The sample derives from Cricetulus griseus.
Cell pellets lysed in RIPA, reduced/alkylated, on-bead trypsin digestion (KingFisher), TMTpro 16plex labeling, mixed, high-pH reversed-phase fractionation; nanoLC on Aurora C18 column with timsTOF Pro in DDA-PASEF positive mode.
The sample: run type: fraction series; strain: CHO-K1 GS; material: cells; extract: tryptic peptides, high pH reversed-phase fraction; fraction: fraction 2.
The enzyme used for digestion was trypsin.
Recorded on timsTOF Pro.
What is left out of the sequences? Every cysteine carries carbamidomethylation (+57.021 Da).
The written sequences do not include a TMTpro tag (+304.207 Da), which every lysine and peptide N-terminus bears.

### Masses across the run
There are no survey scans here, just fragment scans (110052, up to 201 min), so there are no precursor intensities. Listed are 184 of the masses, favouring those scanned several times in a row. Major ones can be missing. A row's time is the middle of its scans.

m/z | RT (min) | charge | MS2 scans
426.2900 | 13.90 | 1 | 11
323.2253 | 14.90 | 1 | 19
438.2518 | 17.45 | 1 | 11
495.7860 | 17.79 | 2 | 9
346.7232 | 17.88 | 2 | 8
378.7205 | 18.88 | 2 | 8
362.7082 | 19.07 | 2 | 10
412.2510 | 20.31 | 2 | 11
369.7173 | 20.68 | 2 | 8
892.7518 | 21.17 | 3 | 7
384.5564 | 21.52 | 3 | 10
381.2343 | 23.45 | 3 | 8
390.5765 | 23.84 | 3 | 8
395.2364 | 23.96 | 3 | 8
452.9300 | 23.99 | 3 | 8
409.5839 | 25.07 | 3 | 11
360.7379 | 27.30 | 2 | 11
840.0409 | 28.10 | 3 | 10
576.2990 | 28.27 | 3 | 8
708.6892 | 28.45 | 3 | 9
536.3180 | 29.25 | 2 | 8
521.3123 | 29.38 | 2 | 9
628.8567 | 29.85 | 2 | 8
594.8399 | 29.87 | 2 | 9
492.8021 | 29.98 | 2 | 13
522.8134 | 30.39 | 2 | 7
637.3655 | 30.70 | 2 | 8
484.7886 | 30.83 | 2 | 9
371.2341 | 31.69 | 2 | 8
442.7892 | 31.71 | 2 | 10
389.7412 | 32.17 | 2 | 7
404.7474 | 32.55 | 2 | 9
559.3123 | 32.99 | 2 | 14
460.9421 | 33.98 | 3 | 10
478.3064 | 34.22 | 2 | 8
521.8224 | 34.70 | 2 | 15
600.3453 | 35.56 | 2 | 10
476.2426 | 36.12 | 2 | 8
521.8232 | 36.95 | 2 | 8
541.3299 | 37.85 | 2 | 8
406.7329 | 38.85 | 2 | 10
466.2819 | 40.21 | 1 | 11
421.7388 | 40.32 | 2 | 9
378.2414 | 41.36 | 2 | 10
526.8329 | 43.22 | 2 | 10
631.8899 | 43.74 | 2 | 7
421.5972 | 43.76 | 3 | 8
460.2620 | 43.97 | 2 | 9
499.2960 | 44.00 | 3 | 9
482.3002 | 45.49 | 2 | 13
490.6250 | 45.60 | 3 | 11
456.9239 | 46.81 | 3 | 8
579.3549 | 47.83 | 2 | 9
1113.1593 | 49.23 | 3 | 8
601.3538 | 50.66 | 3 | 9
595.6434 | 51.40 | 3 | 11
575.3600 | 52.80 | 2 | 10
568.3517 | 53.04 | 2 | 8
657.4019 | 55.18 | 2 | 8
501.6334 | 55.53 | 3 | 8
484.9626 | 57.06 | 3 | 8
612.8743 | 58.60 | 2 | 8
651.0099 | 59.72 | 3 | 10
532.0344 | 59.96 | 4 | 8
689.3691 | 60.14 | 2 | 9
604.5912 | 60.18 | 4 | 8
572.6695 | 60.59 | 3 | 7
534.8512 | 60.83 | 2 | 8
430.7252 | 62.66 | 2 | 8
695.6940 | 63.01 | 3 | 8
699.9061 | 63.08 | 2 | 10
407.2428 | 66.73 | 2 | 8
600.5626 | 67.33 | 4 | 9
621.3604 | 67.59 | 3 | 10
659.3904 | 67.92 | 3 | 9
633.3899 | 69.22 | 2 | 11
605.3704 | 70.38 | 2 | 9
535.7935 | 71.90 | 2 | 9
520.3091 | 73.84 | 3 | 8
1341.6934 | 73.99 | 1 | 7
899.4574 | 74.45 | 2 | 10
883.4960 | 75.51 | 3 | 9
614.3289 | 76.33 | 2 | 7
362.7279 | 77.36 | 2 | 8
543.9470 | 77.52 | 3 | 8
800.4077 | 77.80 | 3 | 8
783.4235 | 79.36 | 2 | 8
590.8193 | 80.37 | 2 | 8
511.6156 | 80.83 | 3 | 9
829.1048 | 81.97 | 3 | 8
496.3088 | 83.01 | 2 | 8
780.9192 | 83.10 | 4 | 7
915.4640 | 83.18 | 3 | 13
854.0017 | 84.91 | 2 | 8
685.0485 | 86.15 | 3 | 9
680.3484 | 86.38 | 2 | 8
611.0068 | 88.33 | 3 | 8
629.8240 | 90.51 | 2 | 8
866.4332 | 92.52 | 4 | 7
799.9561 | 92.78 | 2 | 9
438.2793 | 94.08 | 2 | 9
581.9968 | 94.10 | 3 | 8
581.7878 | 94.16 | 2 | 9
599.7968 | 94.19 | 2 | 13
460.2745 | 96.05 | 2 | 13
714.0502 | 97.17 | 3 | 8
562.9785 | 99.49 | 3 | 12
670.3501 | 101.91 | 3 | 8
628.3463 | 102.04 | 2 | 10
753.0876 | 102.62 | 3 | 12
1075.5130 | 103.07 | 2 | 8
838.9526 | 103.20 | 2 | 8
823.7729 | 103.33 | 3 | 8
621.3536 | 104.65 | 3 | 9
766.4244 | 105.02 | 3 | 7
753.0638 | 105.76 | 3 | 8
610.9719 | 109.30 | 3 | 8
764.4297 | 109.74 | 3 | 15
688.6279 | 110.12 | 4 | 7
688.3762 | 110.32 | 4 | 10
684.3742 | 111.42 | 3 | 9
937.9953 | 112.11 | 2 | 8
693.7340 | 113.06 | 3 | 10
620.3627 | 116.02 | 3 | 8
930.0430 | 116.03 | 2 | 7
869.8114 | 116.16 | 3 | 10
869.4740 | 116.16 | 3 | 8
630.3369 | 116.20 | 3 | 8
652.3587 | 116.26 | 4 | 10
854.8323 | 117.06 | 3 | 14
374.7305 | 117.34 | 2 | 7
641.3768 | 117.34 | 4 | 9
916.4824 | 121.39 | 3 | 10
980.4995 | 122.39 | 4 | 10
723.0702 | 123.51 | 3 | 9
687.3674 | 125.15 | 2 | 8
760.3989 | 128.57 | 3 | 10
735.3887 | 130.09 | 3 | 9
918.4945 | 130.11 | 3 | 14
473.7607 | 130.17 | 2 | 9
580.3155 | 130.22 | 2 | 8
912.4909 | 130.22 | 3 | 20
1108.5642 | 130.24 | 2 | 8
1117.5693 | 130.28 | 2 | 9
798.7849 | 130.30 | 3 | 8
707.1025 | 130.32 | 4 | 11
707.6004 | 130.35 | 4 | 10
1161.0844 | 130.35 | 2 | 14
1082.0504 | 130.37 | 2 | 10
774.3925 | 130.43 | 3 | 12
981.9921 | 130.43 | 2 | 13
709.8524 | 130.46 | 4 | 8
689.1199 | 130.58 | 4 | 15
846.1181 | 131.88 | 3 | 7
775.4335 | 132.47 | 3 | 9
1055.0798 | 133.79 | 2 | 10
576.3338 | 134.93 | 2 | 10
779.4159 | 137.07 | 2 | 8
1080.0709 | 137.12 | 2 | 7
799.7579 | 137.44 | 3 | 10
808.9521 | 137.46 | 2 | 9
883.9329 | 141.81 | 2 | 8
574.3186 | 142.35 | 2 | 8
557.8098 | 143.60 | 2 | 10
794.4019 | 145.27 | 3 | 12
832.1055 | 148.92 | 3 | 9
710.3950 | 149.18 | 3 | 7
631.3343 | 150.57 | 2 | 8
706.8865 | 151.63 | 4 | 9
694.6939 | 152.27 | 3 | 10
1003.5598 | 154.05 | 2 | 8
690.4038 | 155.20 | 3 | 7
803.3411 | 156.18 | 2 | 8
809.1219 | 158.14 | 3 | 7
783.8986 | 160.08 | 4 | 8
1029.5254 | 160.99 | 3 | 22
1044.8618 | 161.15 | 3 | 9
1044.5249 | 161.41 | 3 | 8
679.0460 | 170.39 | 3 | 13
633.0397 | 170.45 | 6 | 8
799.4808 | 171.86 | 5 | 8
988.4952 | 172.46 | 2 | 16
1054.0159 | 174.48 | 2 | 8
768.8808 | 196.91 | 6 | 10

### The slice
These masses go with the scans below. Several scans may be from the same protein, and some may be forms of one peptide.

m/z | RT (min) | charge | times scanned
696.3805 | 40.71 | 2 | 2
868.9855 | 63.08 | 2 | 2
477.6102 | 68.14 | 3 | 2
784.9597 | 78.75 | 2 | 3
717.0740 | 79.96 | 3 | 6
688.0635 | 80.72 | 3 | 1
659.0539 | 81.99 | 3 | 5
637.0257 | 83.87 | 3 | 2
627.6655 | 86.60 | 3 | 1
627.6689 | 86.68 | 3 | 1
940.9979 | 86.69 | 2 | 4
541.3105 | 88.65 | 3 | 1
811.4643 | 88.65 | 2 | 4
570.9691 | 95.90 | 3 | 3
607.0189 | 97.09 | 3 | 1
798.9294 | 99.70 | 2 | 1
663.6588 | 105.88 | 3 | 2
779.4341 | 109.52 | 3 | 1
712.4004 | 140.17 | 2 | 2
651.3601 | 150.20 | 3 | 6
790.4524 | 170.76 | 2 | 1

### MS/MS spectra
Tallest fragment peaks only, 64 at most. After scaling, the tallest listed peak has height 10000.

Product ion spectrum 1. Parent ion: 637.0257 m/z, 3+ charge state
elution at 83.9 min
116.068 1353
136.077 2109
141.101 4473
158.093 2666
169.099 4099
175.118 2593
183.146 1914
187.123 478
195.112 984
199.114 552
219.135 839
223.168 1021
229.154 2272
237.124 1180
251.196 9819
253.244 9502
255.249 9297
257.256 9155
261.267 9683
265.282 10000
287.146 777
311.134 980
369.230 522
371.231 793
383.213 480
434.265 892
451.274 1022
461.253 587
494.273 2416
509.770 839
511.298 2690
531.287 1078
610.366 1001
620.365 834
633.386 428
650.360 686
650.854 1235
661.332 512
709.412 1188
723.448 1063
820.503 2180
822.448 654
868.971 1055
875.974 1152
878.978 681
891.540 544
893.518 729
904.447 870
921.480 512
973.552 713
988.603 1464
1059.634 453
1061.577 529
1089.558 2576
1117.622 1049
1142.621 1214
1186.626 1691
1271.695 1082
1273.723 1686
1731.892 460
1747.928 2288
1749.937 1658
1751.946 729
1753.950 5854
Sequences that fit:
1) MREEAPAPLVPPAAR - 99%
Protein: Methylosome protein WDR77 (Wdr77, A0A9J7JBS8)
Interpreted peaks: 158.09: y1-NH3; 175.12: y1; 199.11: y4-NH3(2+); 494.27: y5-NH3; 509.77: b6(2+); 511.30: y5; 610.37: y6; 650.36: b9(2+); 650.85: y13-NH3(2+); 723.45: y7; 820.50: y8; 891.54: y9; 904.45: b5-NH3; 921.48: b5; 988.60: y10; 1059.63: y11; 1061.58: a7; 1089.56: b7; 1186.63: b8

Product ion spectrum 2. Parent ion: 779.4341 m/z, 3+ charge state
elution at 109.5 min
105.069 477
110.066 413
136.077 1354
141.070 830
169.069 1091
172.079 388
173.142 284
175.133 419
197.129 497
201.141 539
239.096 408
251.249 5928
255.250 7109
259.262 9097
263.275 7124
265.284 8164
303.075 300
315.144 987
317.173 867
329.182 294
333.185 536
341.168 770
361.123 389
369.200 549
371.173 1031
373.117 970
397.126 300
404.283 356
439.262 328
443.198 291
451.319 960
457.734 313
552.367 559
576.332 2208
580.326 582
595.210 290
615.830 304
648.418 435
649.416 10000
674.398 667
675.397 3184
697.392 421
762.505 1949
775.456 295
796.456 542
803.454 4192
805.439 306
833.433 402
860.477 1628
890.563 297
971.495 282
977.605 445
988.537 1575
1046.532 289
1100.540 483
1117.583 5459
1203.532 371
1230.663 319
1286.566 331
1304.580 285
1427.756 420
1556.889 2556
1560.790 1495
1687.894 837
Sequences that fit:
1) VGDVQGQELESQLPTK - 99%
Protein: Deubiquitinating protein VCPIP1 (Vcpip1, A0A8C2LPT1)
Interpreted peaks: 329.18: int. SQL; 404.28: b1; 451.32: y1; 552.37: y2; 576.33: b3; 649.42: y3; 675.40: b4; 762.51: y4; 803.45: b5; 860.48: b6; 890.56: y5; 977.61: y6; 988.54: b7; 1100.54: b8-NH3; 1117.58: b8; 1230.66: b9; 1687.89: b13

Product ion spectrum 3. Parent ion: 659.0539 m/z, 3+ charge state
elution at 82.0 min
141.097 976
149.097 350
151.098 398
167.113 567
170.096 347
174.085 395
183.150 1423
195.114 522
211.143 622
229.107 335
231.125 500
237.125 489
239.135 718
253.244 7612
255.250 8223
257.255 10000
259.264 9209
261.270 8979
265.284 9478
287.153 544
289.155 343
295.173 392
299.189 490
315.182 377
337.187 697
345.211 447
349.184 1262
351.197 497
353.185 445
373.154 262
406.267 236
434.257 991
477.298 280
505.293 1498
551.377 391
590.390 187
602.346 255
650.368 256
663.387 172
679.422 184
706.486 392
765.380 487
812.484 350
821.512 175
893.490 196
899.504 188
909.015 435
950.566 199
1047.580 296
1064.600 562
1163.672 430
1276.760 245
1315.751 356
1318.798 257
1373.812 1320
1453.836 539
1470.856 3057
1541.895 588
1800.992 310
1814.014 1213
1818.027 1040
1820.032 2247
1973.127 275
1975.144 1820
Sequences that fit:
1) EAPPLVNEDVKR - 90%
Protein: Dolichyl-diphosphooligosaccharide--protein glycosyltransferase subunit 1 (Rpn1, G3HID0)
Interpreted peaks: 406.27: a1; 434.26: b1; 477.30: a2; 505.29: b2; 590.39: y2-NH3; 602.35: b3; 706.49: y3; 812.48: b5; 821.51: y4; 950.57: y5; 1047.58: y6-NH3; 1064.60: y6; 1163.67: y7; 1276.76: y8; 1373.81: y9; 1453.84: y10-NH3; 1470.86: y10; 1541.90: y11; 1975.14: precursor

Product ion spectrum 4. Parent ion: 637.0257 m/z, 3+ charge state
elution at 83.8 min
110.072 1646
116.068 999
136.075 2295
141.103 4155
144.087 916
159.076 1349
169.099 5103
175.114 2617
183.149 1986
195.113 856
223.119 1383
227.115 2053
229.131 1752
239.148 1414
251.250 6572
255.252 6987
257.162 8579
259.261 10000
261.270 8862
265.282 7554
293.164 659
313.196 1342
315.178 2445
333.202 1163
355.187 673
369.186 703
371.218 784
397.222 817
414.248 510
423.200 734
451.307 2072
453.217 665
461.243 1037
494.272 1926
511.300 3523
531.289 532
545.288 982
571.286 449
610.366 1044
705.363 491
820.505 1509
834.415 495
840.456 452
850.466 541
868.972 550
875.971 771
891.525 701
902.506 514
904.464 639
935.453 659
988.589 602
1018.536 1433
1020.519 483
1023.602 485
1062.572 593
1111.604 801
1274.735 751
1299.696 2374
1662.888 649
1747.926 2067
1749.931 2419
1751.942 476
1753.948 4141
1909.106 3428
Same precursor as scan 1 and at about the same time. The peaks in common include scan 1's y5, y6, y8, y9 and y10.
Sequences that fit:
1) MREEAPAPLVPPAAR - 90%
Protein: Methylosome protein WDR77 (Wdr77, A0A9J7JBS8)
Interpreted peaks: 229.13: y2-NH3; 397.22: y4-NH3; 414.25: y4; 461.24: b5(2+); 494.27: y5-NH3; 511.30: y5; 545.29: b7(2+); 610.37: y6; 820.51: y8; 891.53: y9; 904.46: b5-NH3; 988.59: y10; 1018.54: b6; 1299.70: b9

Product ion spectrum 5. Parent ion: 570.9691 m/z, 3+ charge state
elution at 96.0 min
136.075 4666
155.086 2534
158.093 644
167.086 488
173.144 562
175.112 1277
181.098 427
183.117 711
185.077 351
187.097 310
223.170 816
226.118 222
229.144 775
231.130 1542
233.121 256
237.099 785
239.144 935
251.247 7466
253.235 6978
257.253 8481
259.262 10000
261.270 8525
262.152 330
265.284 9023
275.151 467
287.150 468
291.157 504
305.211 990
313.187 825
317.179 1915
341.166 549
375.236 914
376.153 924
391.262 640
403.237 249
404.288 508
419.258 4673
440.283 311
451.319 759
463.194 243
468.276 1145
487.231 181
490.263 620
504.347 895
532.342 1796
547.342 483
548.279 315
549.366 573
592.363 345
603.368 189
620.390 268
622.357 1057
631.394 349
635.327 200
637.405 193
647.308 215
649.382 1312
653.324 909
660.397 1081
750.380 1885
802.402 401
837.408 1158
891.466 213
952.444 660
Sequences that fit:
1) NIQVDSPYDISR - 99%
Protein: Dolichyl-diphosphooligosaccharide--protein glycosyltransferase subunit 1 (Rpn1, G3HID0)
Interpreted peaks: 136.08: Y immonium; 158.09: y1-NH3; 262.15: y2; 375.24: y3; 376.15: int. PYD; 391.26: a1; 419.26: b1; 490.26: y4; 504.35: a2; 532.34: b2; 653.32: y5; 660.40: b3; 750.38: y6; 837.41: y7; 952.44: y8

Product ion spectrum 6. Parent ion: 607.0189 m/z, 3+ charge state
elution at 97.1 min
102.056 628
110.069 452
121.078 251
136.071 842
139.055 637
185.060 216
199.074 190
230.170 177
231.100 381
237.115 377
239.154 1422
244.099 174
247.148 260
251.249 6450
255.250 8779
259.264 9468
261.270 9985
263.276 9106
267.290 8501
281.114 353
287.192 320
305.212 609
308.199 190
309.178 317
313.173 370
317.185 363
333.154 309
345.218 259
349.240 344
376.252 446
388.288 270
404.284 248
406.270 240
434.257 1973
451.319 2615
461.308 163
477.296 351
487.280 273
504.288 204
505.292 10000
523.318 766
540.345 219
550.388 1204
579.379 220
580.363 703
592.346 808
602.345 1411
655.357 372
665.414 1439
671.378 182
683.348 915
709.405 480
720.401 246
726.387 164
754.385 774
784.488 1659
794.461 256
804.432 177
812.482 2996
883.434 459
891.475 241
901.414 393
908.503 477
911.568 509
Relative to scan 3, this peptide measures about 156.11 Da lighter. Recurring here: that scan's b1, b2, b3 and b5. Shifted by that mass: that scan's y3 to 550.39 (y2 here), y4 to 665.41 (y3 here), y5 to 794.46 (y4 here), y6 to 908.50 (y5 here).
Sequences that fit:
1) EAPPLVNEDVK - 99%
Protein: Dolichyl-diphosphooligosaccharide--protein glycosyltransferase subunit 1 (Rpn1, G3HID0)
Interpreted peaks: 102.06: E immonium; 305.21: intact tag; 308.20: int. PPL; 434.26: b1; 451.32: y1; 477.30: a2; 487.28: b2-H2O; 504.29: y6(2+); 505.29: b2; 550.39: y2; 602.35: b3; 665.41: y3; 784.49: a5; 794.46: y4; 812.48: b5; 891.48: y5-NH3; 908.50: y5

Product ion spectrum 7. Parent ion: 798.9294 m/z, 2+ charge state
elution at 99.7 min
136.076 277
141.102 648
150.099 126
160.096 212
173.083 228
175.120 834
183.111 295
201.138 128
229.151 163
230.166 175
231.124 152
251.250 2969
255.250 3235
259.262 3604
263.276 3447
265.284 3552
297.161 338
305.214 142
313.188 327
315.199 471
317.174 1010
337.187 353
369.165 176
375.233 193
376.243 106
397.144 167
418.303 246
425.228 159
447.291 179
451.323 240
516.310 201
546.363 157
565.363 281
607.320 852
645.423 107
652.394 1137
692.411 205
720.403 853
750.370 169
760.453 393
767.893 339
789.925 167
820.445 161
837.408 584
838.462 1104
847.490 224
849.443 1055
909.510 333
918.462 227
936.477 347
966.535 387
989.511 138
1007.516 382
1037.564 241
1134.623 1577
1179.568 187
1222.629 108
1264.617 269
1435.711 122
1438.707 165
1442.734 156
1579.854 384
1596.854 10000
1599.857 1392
Compared with scan 5, the neutral mass is about 114.04 Da lighter. Shared peaks include that scan's y3, y6 and y7. Shifted by that mass: that scan's b2 to 418.30 (b1 here), b3 to 546.36 (b2 here).
Sequences that fit:
1) IQVDSPYDISR - 80%
2) anything else - 20%
Protein: Dolichyl-diphosphooligosaccharide--protein glycosyltransferase subunit 1 (Rpn1, G3HID0), if the peptide is right
Interpreted peaks: 136.08: Y immonium; 175.12: y1; 305.21: intact tag; 375.23: y3; 418.30: b1; 546.36: b2; 645.42: b3; 750.37: y6; 760.45: b4; 789.93: precursor-H2O(2+); 837.41: y7; 847.49: b5; 1179.57: y10; 1222.63: b8; 1596.85: precursor

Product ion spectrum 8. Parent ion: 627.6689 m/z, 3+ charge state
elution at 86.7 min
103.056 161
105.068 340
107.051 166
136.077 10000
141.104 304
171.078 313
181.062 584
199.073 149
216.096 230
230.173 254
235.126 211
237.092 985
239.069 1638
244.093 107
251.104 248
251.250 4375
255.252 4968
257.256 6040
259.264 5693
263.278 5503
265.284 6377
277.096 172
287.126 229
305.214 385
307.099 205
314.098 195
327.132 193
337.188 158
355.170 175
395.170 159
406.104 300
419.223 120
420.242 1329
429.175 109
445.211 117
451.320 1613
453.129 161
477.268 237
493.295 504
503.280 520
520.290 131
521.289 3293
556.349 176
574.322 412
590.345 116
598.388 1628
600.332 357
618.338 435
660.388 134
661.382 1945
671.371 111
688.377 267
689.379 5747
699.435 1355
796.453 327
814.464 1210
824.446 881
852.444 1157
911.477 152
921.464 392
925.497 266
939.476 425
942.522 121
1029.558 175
Sequences that fit:
1) DTPAYSQDTFK - 99%
Protein: Dolichyl-diphosphooligosaccharide--protein glycosyltransferase subunit 1 (Rpn1, G3HID0)
Interpreted peaks: 136.08: Y immonium; 216.10: int. SQ; 244.09: int. QD; 251.10: int. YS; 305.21: intact tag; 420.24: b1; 451.32: y1; 493.30: a2; 503.28: b2-H2O; 521.29: b2; 590.35: a3; 598.39: y2; 600.33: b3-H2O; 618.34: b3; 661.38: a4; 671.37: b4-H2O; 689.38: b4; 699.44: y3; 796.45: y4-H2O; 814.46: y4; 824.45: a5; 852.44: b5; 911.48: a6; 921.46: b6-H2O; 925.50: y5-NH3; 939.48: b6; 942.52: y5; 1029.56: y6

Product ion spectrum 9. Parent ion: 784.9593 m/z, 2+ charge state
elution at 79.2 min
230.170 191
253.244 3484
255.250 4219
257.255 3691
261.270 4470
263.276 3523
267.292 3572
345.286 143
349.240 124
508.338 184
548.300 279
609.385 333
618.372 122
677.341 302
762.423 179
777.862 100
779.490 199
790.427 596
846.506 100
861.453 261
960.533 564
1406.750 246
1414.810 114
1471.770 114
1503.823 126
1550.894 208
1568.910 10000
Sequences that fit:
1) QDEIAVTGK - 90%
Protein: Deubiquitinating protein VCPIP1 (Vcpip1, A0A8C2LPT1)
Interpreted peaks: 508.34: y2; 548.30: b2; 609.39: y3; 677.34: b3; 779.49: y5; 790.43: b4; 861.45: b5; 960.53: b6; 1568.91: precursor

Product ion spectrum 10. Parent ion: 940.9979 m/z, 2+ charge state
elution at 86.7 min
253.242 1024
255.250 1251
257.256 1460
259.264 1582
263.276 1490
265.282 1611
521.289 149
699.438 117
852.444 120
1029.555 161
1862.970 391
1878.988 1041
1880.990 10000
Same neutral mass as scan 8, in a different charge state and at about the same time. Recurring here: that scan's b2, b5, y3 and y6.
Sequences that fit:
1) DTPAYSQDTFK - 90%
Protein: Dolichyl-diphosphooligosaccharide--protein glycosyltransferase subunit 1 (Rpn1, G3HID0)
Interpreted peaks: 521.29: b2; 699.44: y3; 852.44: b5; 1029.56: y6; 1880.99: precursor

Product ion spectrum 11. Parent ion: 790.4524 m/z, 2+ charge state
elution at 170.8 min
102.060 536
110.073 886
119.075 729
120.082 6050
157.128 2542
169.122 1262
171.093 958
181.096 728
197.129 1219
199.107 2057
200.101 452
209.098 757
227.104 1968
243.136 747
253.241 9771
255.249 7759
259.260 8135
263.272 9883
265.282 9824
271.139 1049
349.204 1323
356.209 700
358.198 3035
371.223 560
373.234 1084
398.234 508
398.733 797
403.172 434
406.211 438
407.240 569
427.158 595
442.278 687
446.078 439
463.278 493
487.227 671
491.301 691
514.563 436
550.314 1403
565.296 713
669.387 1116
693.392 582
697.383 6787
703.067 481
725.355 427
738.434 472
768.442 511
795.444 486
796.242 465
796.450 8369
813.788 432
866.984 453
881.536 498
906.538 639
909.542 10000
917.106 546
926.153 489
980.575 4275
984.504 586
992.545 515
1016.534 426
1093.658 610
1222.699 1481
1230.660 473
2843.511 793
Sequences that fit:
1) ASSFVLALEPEL - 99%
Protein: Dolichyl-diphosphooligosaccharide--protein glycosyltransferase subunit 1 (Rpn1, G3HID0)
Interpreted peaks: 120.08: F immonium; 243.14: y2-H2O; 358.20: y3; 463.28: b2; 550.31: b3; 669.39: a4; 697.38: b4; 796.45: b5; 881.54: a6; 909.54: b6; 980.58: b7; 1093.66: b8; 1222.70: b9

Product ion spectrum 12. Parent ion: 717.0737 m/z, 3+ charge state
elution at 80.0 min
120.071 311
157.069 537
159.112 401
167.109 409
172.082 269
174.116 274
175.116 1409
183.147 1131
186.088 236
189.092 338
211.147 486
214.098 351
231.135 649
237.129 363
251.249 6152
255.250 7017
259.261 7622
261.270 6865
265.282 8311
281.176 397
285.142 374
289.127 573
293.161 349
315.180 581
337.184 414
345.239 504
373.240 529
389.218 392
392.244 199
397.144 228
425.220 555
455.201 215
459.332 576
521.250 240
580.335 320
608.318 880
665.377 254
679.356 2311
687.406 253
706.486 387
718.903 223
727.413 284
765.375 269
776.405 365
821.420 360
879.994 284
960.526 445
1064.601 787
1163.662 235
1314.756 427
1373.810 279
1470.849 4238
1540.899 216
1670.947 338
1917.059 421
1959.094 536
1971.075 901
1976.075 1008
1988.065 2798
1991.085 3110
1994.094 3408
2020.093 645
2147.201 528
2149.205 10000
Compared with scan 3, the neutral mass is about 174.06 Da heavier. The peaks in common include scan 3's y3, y6, y7, y9 and y10. Moved by the same mass: scan 3's b1 to 608.32 (b3 here), b2 to 679.36 (b4 here), b3 to 776.41 (b5 here).
Sequences that fit:
1) SSEAPPLVNEDVKR - 90%
Protein: Dolichyl-diphosphooligosaccharide--protein glycosyltransferase subunit 1 (Rpn1, G3HID0)
Interpreted peaks: 175.12: y1; 345.24: y3-NH3(2+); 392.24: b1; 608.32: b3; 679.36: b4; 687.41: y9(2+); 706.49: y3; 727.41: y10-NH3(2+); 776.41: b5; 1064.60: y6; 1163.66: y7; 1373.81: y9; 1470.85: y10; 1670.95: y12; 2149.21: precursor

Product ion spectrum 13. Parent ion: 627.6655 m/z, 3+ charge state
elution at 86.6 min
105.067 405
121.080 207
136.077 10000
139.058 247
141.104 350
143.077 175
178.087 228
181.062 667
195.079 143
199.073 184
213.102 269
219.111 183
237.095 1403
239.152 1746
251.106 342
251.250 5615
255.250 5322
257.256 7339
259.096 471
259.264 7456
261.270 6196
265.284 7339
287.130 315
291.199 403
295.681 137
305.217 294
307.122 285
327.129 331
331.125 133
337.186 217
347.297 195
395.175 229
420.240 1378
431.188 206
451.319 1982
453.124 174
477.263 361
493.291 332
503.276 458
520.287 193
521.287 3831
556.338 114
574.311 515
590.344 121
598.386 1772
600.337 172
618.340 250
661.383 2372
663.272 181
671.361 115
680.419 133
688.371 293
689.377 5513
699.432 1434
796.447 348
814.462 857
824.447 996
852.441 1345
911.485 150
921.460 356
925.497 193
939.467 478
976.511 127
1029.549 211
The same neutral mass as scan 10, in a different charge state and at about the same time. Recurring here: that scan's b2, b5, y3 and y6.
Sequences that fit:
1) DTPAYSQDTFK - 99%
Protein: Dolichyl-diphosphooligosaccharide--protein glycosyltransferase subunit 1 (Rpn1, G3HID0)
Interpreted peaks: 136.08: Y immonium; 331.13: int. SQD; 420.24: b1; 451.32: y1; 493.29: a2; 503.28: b2-H2O; 521.29: b2; 590.34: a3; 598.39: y2; 618.34: b3; 661.38: a4; 671.36: b4-H2O; 689.38: b4; 699.43: y3; 796.45: y4-H2O; 814.46: y4; 824.45: a5; 852.44: b5; 921.46: b6-H2O; 925.50: y5-NH3; 939.47: b6; 1029.55: y6

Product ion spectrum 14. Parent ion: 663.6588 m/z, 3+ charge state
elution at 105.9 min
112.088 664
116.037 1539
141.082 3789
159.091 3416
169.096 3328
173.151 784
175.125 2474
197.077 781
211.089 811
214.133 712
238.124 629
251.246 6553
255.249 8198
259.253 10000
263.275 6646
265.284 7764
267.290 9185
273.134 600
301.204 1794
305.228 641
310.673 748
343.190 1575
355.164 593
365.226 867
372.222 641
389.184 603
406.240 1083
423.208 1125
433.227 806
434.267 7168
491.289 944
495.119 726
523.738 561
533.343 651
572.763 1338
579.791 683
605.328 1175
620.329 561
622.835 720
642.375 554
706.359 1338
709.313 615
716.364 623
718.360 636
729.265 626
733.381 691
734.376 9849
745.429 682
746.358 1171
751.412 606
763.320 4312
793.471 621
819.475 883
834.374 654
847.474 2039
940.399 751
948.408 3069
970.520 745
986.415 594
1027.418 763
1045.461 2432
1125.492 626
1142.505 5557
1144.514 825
Sequences that fit:
1) EWNLPPNAPACMER - 99%
Protein: Methylosome protein WDR77 (Wdr77, A0A9J7JBS8)
Interpreted peaks: 112.09: R-NH3 immonium; 159.09: W immonium; 620.33: b2; 716.36: b3-H2O; 734.38: b3; 763.32: y6; 819.48: a4; 834.37: y7; 847.47: b4; 948.41: y8; 1045.46: y9; 1125.49: y10-NH3; 1142.51: y10

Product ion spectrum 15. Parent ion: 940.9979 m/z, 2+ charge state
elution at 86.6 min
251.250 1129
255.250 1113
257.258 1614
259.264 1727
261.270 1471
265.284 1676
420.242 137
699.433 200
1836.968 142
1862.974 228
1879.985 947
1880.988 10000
Sequences that fit:
1) DTPAYSQDTFK - 60%
2) anything else - 40%
Protein: Dolichyl-diphosphooligosaccharide--protein glycosyltransferase subunit 1 (Rpn1, G3HID0), if the peptide is right
Interpreted peaks: 420.24: b1; 699.43: y3; 1880.99: precursor

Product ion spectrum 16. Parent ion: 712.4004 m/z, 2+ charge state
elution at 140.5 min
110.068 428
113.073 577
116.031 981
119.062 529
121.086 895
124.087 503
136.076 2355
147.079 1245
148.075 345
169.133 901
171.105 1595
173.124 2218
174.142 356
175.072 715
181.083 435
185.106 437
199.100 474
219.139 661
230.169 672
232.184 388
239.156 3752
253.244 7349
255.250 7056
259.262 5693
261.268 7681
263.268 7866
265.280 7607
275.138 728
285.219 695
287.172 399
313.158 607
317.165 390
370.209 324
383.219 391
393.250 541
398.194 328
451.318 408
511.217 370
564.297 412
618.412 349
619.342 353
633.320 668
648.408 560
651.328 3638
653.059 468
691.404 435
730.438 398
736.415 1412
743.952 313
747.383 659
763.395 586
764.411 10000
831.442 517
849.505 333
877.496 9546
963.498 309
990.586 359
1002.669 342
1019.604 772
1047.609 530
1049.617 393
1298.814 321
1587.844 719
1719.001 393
Sequences that fit:
1) SDGSLLLGASSL - 98%
Protein: Methylosome protein WDR77 (Wdr77, A0A9J7JBS8)
Interpreted peaks: 564.30: b3; 633.32: b4-H2O; 651.33: b4; 736.42: a5; 764.41: b5; 849.51: a6; 877.50: b6; 990.59: b7; 1019.60: a8; 1047.61: b8

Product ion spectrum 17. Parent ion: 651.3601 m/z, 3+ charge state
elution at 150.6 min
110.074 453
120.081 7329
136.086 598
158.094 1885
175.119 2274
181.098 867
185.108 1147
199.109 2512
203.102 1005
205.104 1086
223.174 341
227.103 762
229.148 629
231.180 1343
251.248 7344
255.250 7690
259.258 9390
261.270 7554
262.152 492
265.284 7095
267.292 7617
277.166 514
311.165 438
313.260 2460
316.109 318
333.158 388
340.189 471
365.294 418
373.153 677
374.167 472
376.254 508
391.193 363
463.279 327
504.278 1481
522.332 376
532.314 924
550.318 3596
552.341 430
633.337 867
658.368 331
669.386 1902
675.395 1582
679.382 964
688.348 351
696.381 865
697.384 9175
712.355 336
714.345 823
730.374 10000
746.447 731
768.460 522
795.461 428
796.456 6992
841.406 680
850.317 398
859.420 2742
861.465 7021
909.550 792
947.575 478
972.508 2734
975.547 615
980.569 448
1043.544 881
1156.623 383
Relative to scan 11, the neutral mass is about 372.17 Da heavier. Recurring here: that scan's b2, b3, b4, b5, b6 and b7. Shifted by that mass: that scan's y3 to 730.37 (y6 here).
Sequences that fit:
1) ASSFVLALEPELESR - 99%
Protein: Dolichyl-diphosphooligosaccharide--protein glycosyltransferase subunit 1 (Rpn1, G3HID0)
Interpreted peaks: 120.08: F immonium; 158.09: y1-NH3; 175.12: y1; 199.11: int. EP-CO; 227.10: int. EP; 262.15: y2; 340.19: int. LEP; 374.17: y3-NH3; 376.25: b1; 391.19: y3; 463.28: b2; 504.28: y4; 532.31: b3-H2O; 550.32: b3; 679.38: b4-H2O; 697.38: b4; 712.36: y6-H2O; 730.37: y6; 768.46: a5; 796.46: b5; 841.41: y7-H2O; 859.42: y7; 909.55: b6; 972.51: y8; 980.57: b7; 1043.54: y9; 1156.62: y10

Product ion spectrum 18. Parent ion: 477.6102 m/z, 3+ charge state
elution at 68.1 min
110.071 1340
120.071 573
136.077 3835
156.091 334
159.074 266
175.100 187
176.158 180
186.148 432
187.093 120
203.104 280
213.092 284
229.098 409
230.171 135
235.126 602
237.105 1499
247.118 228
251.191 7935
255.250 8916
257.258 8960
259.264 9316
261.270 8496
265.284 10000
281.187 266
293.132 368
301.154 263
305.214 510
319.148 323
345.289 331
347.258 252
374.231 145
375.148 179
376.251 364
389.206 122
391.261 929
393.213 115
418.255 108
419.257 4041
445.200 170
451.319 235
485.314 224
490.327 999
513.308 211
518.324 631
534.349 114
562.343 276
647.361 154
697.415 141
Sequences that fit:
1) NVESYT(-h2o)K - 30%
2) NVES(-h2o)YTK - 5%
3) anything else - 65%
Protein: Dolichyl-diphosphooligosaccharide--protein glycosyltransferase subunit 1 (Rpn1, G3HID0), if the peptide is right
Interpreted peaks (top candidate): 136.08: Y immonium; 305.21: intact tag; 391.26: a1; 419.26: b1; 451.32: y1; 490.33: a2; 518.32: b2; 534.35: y2; 647.36: b3; 697.42: y3

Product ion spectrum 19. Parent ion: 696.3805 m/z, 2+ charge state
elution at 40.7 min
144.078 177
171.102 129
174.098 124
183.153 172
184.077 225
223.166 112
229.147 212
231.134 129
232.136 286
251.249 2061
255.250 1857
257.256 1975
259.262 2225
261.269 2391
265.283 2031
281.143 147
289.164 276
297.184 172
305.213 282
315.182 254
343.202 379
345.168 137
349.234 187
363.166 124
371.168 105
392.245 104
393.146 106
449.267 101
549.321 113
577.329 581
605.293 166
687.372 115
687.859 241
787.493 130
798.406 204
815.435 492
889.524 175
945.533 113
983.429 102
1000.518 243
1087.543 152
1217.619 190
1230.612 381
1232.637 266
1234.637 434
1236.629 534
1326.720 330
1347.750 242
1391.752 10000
Sequences that fit:
1) SGQPLTGTNGR - 90%
Protein: Myotubularin-related protein 9 (I79_003675, G3H0L3)
Interpreted peaks: 232.14: y2; 305.21: intact tag; 392.25: b1; 449.27: b2; 549.32: a3; 577.33: b3; 605.29: y6; 687.37: precursor-H2O(2+); 687.86: precursor-NH3(2+); 798.41: y8-NH3; 815.44: y8; 945.53: b7; 1000.52: y10; 1391.75: precursor

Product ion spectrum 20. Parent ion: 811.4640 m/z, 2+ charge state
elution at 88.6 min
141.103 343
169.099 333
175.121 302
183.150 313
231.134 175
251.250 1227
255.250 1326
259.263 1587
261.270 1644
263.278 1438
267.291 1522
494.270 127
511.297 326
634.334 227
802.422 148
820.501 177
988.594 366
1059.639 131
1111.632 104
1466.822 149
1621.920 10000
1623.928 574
Relative to scan 1, the neutral mass is about 287.14 Da lighter. Shared peaks include that scan's y1, y5, y8, y10 and y11. Moved by the same mass: scan 1's b5 to 634.33 (b3 here), b7 to 802.42 (b5 here).
Sequences that fit:
1) EEAPAPLVPPAAR - 90%
Protein: Methylosome protein WDR77 (Wdr77, A0A9J7JBS8)
Interpreted peaks: 175.12: y1; 494.27: y5-NH3; 511.30: y5; 634.33: b3; 802.42: b5; 820.50: y8; 988.59: y10; 1059.64: y11; 1111.63: b8; 1621.92: precursor

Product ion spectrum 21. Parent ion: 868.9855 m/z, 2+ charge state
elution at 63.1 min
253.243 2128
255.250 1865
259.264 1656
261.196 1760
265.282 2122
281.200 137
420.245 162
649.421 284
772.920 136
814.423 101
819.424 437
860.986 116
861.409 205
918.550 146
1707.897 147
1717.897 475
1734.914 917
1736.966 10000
Sequences that fit:
1) DGPSSAPATPTK - 90%
Protein: Deubiquitinating protein VCPIP1 (Vcpip1, A0A8C2LPT1)
Interpreted peaks: 420.25: b1; 649.42: y3; 819.42: b6; 918.55: y6; 1736.97: precursor

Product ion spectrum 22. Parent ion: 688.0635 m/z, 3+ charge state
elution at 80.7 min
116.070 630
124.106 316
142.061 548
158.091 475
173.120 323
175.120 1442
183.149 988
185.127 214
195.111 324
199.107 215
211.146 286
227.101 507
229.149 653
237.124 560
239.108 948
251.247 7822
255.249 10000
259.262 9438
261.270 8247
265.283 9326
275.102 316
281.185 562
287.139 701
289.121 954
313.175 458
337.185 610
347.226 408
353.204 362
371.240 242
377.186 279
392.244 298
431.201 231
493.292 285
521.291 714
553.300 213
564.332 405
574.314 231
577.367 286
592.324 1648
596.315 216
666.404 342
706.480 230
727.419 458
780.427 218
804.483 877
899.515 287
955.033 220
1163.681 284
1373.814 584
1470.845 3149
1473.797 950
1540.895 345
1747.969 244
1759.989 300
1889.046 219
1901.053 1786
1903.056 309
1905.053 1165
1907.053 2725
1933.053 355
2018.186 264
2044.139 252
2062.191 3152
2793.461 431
Relative to scan 3, the neutral mass is about 87.03 Da heavier. Recurring here: scan 3's y3, y7, y9 and y10. Moved by the same mass: that scan's b1 to 521.29 (b2 here), b2 to 592.32 (b3 here), b5 to 899.52 (b6 here).
Sequences that fit:
1) SEAPPLVNEDVKR - 85%
2) anything else - 15%
Protein: Dolichyl-diphosphooligosaccharide--protein glycosyltransferase subunit 1 (Rpn1, G3HID0)
Interpreted peaks: 158.09: y1-NH3; 175.12: y1; 392.24: b1; 493.29: a2; 521.29: b2; 564.33: a3; 574.31: b3-H2O; 592.32: b3; 706.48: y3; 727.42: y10-NH3(2+); 804.48: y4-NH3; 899.52: b6; 1163.68: y7; 1373.81: y9; 1470.85: y10

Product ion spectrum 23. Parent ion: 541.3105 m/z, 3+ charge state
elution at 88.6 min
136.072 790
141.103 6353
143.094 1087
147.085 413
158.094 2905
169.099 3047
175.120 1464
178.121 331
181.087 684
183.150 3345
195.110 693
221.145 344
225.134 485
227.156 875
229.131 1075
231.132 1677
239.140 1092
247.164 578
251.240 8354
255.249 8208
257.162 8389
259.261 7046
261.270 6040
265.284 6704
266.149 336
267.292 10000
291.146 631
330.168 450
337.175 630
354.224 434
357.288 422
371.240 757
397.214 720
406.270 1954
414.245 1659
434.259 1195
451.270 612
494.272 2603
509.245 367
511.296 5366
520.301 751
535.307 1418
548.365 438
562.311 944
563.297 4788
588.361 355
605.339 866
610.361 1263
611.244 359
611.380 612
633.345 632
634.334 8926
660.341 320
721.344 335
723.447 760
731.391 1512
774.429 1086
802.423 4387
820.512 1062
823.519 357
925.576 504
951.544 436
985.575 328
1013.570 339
Same neutral mass as scan 20, at another charge and at about the same time. Recurring here: that scan's b3, b5, y1 and y5.
Sequences that fit:
1) EEAPAPLVPPAAR - 99%
Protein: Methylosome protein WDR77 (Wdr77, A0A9J7JBS8)
Interpreted peaks: 158.09: y1-NH3; 175.12: y1; 229.13: y2-NH3; 266.15: int. PAP; 397.21: y4-NH3; 414.25: y4; 434.26: b1; 494.27: y5-NH3; 511.30: y5; 535.31: precursor-H2O(3+); 563.30: b2; 610.36: y6; 634.33: b3; 723.45: y7; 731.39: b4; 774.43: a5; 802.42: b5

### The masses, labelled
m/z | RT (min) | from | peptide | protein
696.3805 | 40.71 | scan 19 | SGQPLTGTNGR | Myotubularin-related protein 9 (G3H0L3)
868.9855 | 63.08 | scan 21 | DGPSSAPATPTK | Vcpip1
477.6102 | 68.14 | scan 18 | NVESYT(-h2o)K (only a guess) | Rpn1, if the peptide is right
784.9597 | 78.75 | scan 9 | QDEIAVTGK | Vcpip1
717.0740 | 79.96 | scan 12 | SSEAPPLVNEDVKR | Rpn1
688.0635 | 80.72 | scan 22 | SEAPPLVNEDVKR | Rpn1
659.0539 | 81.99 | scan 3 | EAPPLVNEDVKR | Rpn1
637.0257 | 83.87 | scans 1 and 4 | MREEAPAPLVPPAAR | Wdr77
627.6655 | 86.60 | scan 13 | DTPAYSQDTFK | Rpn1
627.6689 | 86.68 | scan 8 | DTPAYSQDTFK | Rpn1
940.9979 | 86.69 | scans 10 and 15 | DTPAYSQDTFK | Rpn1
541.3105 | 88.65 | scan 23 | EEAPAPLVPPAAR | Wdr77
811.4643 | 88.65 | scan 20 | EEAPAPLVPPAAR | Wdr77
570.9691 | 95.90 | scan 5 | NIQVDSPYDISR | Rpn1
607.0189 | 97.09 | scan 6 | EAPPLVNEDVK | Rpn1
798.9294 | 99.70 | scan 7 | IQVDSPYDISR (uncertain) | Rpn1, if the peptide is right
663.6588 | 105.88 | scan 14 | EWNLPPNAPACMER | Wdr77
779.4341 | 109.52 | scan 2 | VGDVQGQELESQLPTK | Vcpip1
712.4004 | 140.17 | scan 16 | SDGSLLLGASSL | Wdr77
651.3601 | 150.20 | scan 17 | ASSFVLALEPELESR | Rpn1
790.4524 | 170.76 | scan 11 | ASSFVLALEPEL | Rpn1

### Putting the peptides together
- Scans 1, 4, 14, 16, 20 and 23: 4 peptides of Methylosome protein WDR77 (Wdr77, A0A9J7JBS8). These scans cover residues 1-29 and 38-49 of its 342 residues.
- Scans 2, 9 and 21: 3 peptides of Deubiquitinating protein VCPIP1 (Vcpip1, A0A8C2LPT1). These scans cover residues 675-690, 752-763 and 870-878 of its 1221 residues.
- Scans 3, 5, 6, 8, 10, 11, 12, 13, 17 and 22: 8 peptides of Dolichyl-diphosphooligosaccharide--protein glycosyltransferase subunit 1 (Rpn1, G3HID0). These scans cover residues 27-40, 68-82, 207-217 and 382-393 of its 609 residues. Scans 7, 15 and 18 may belong here too.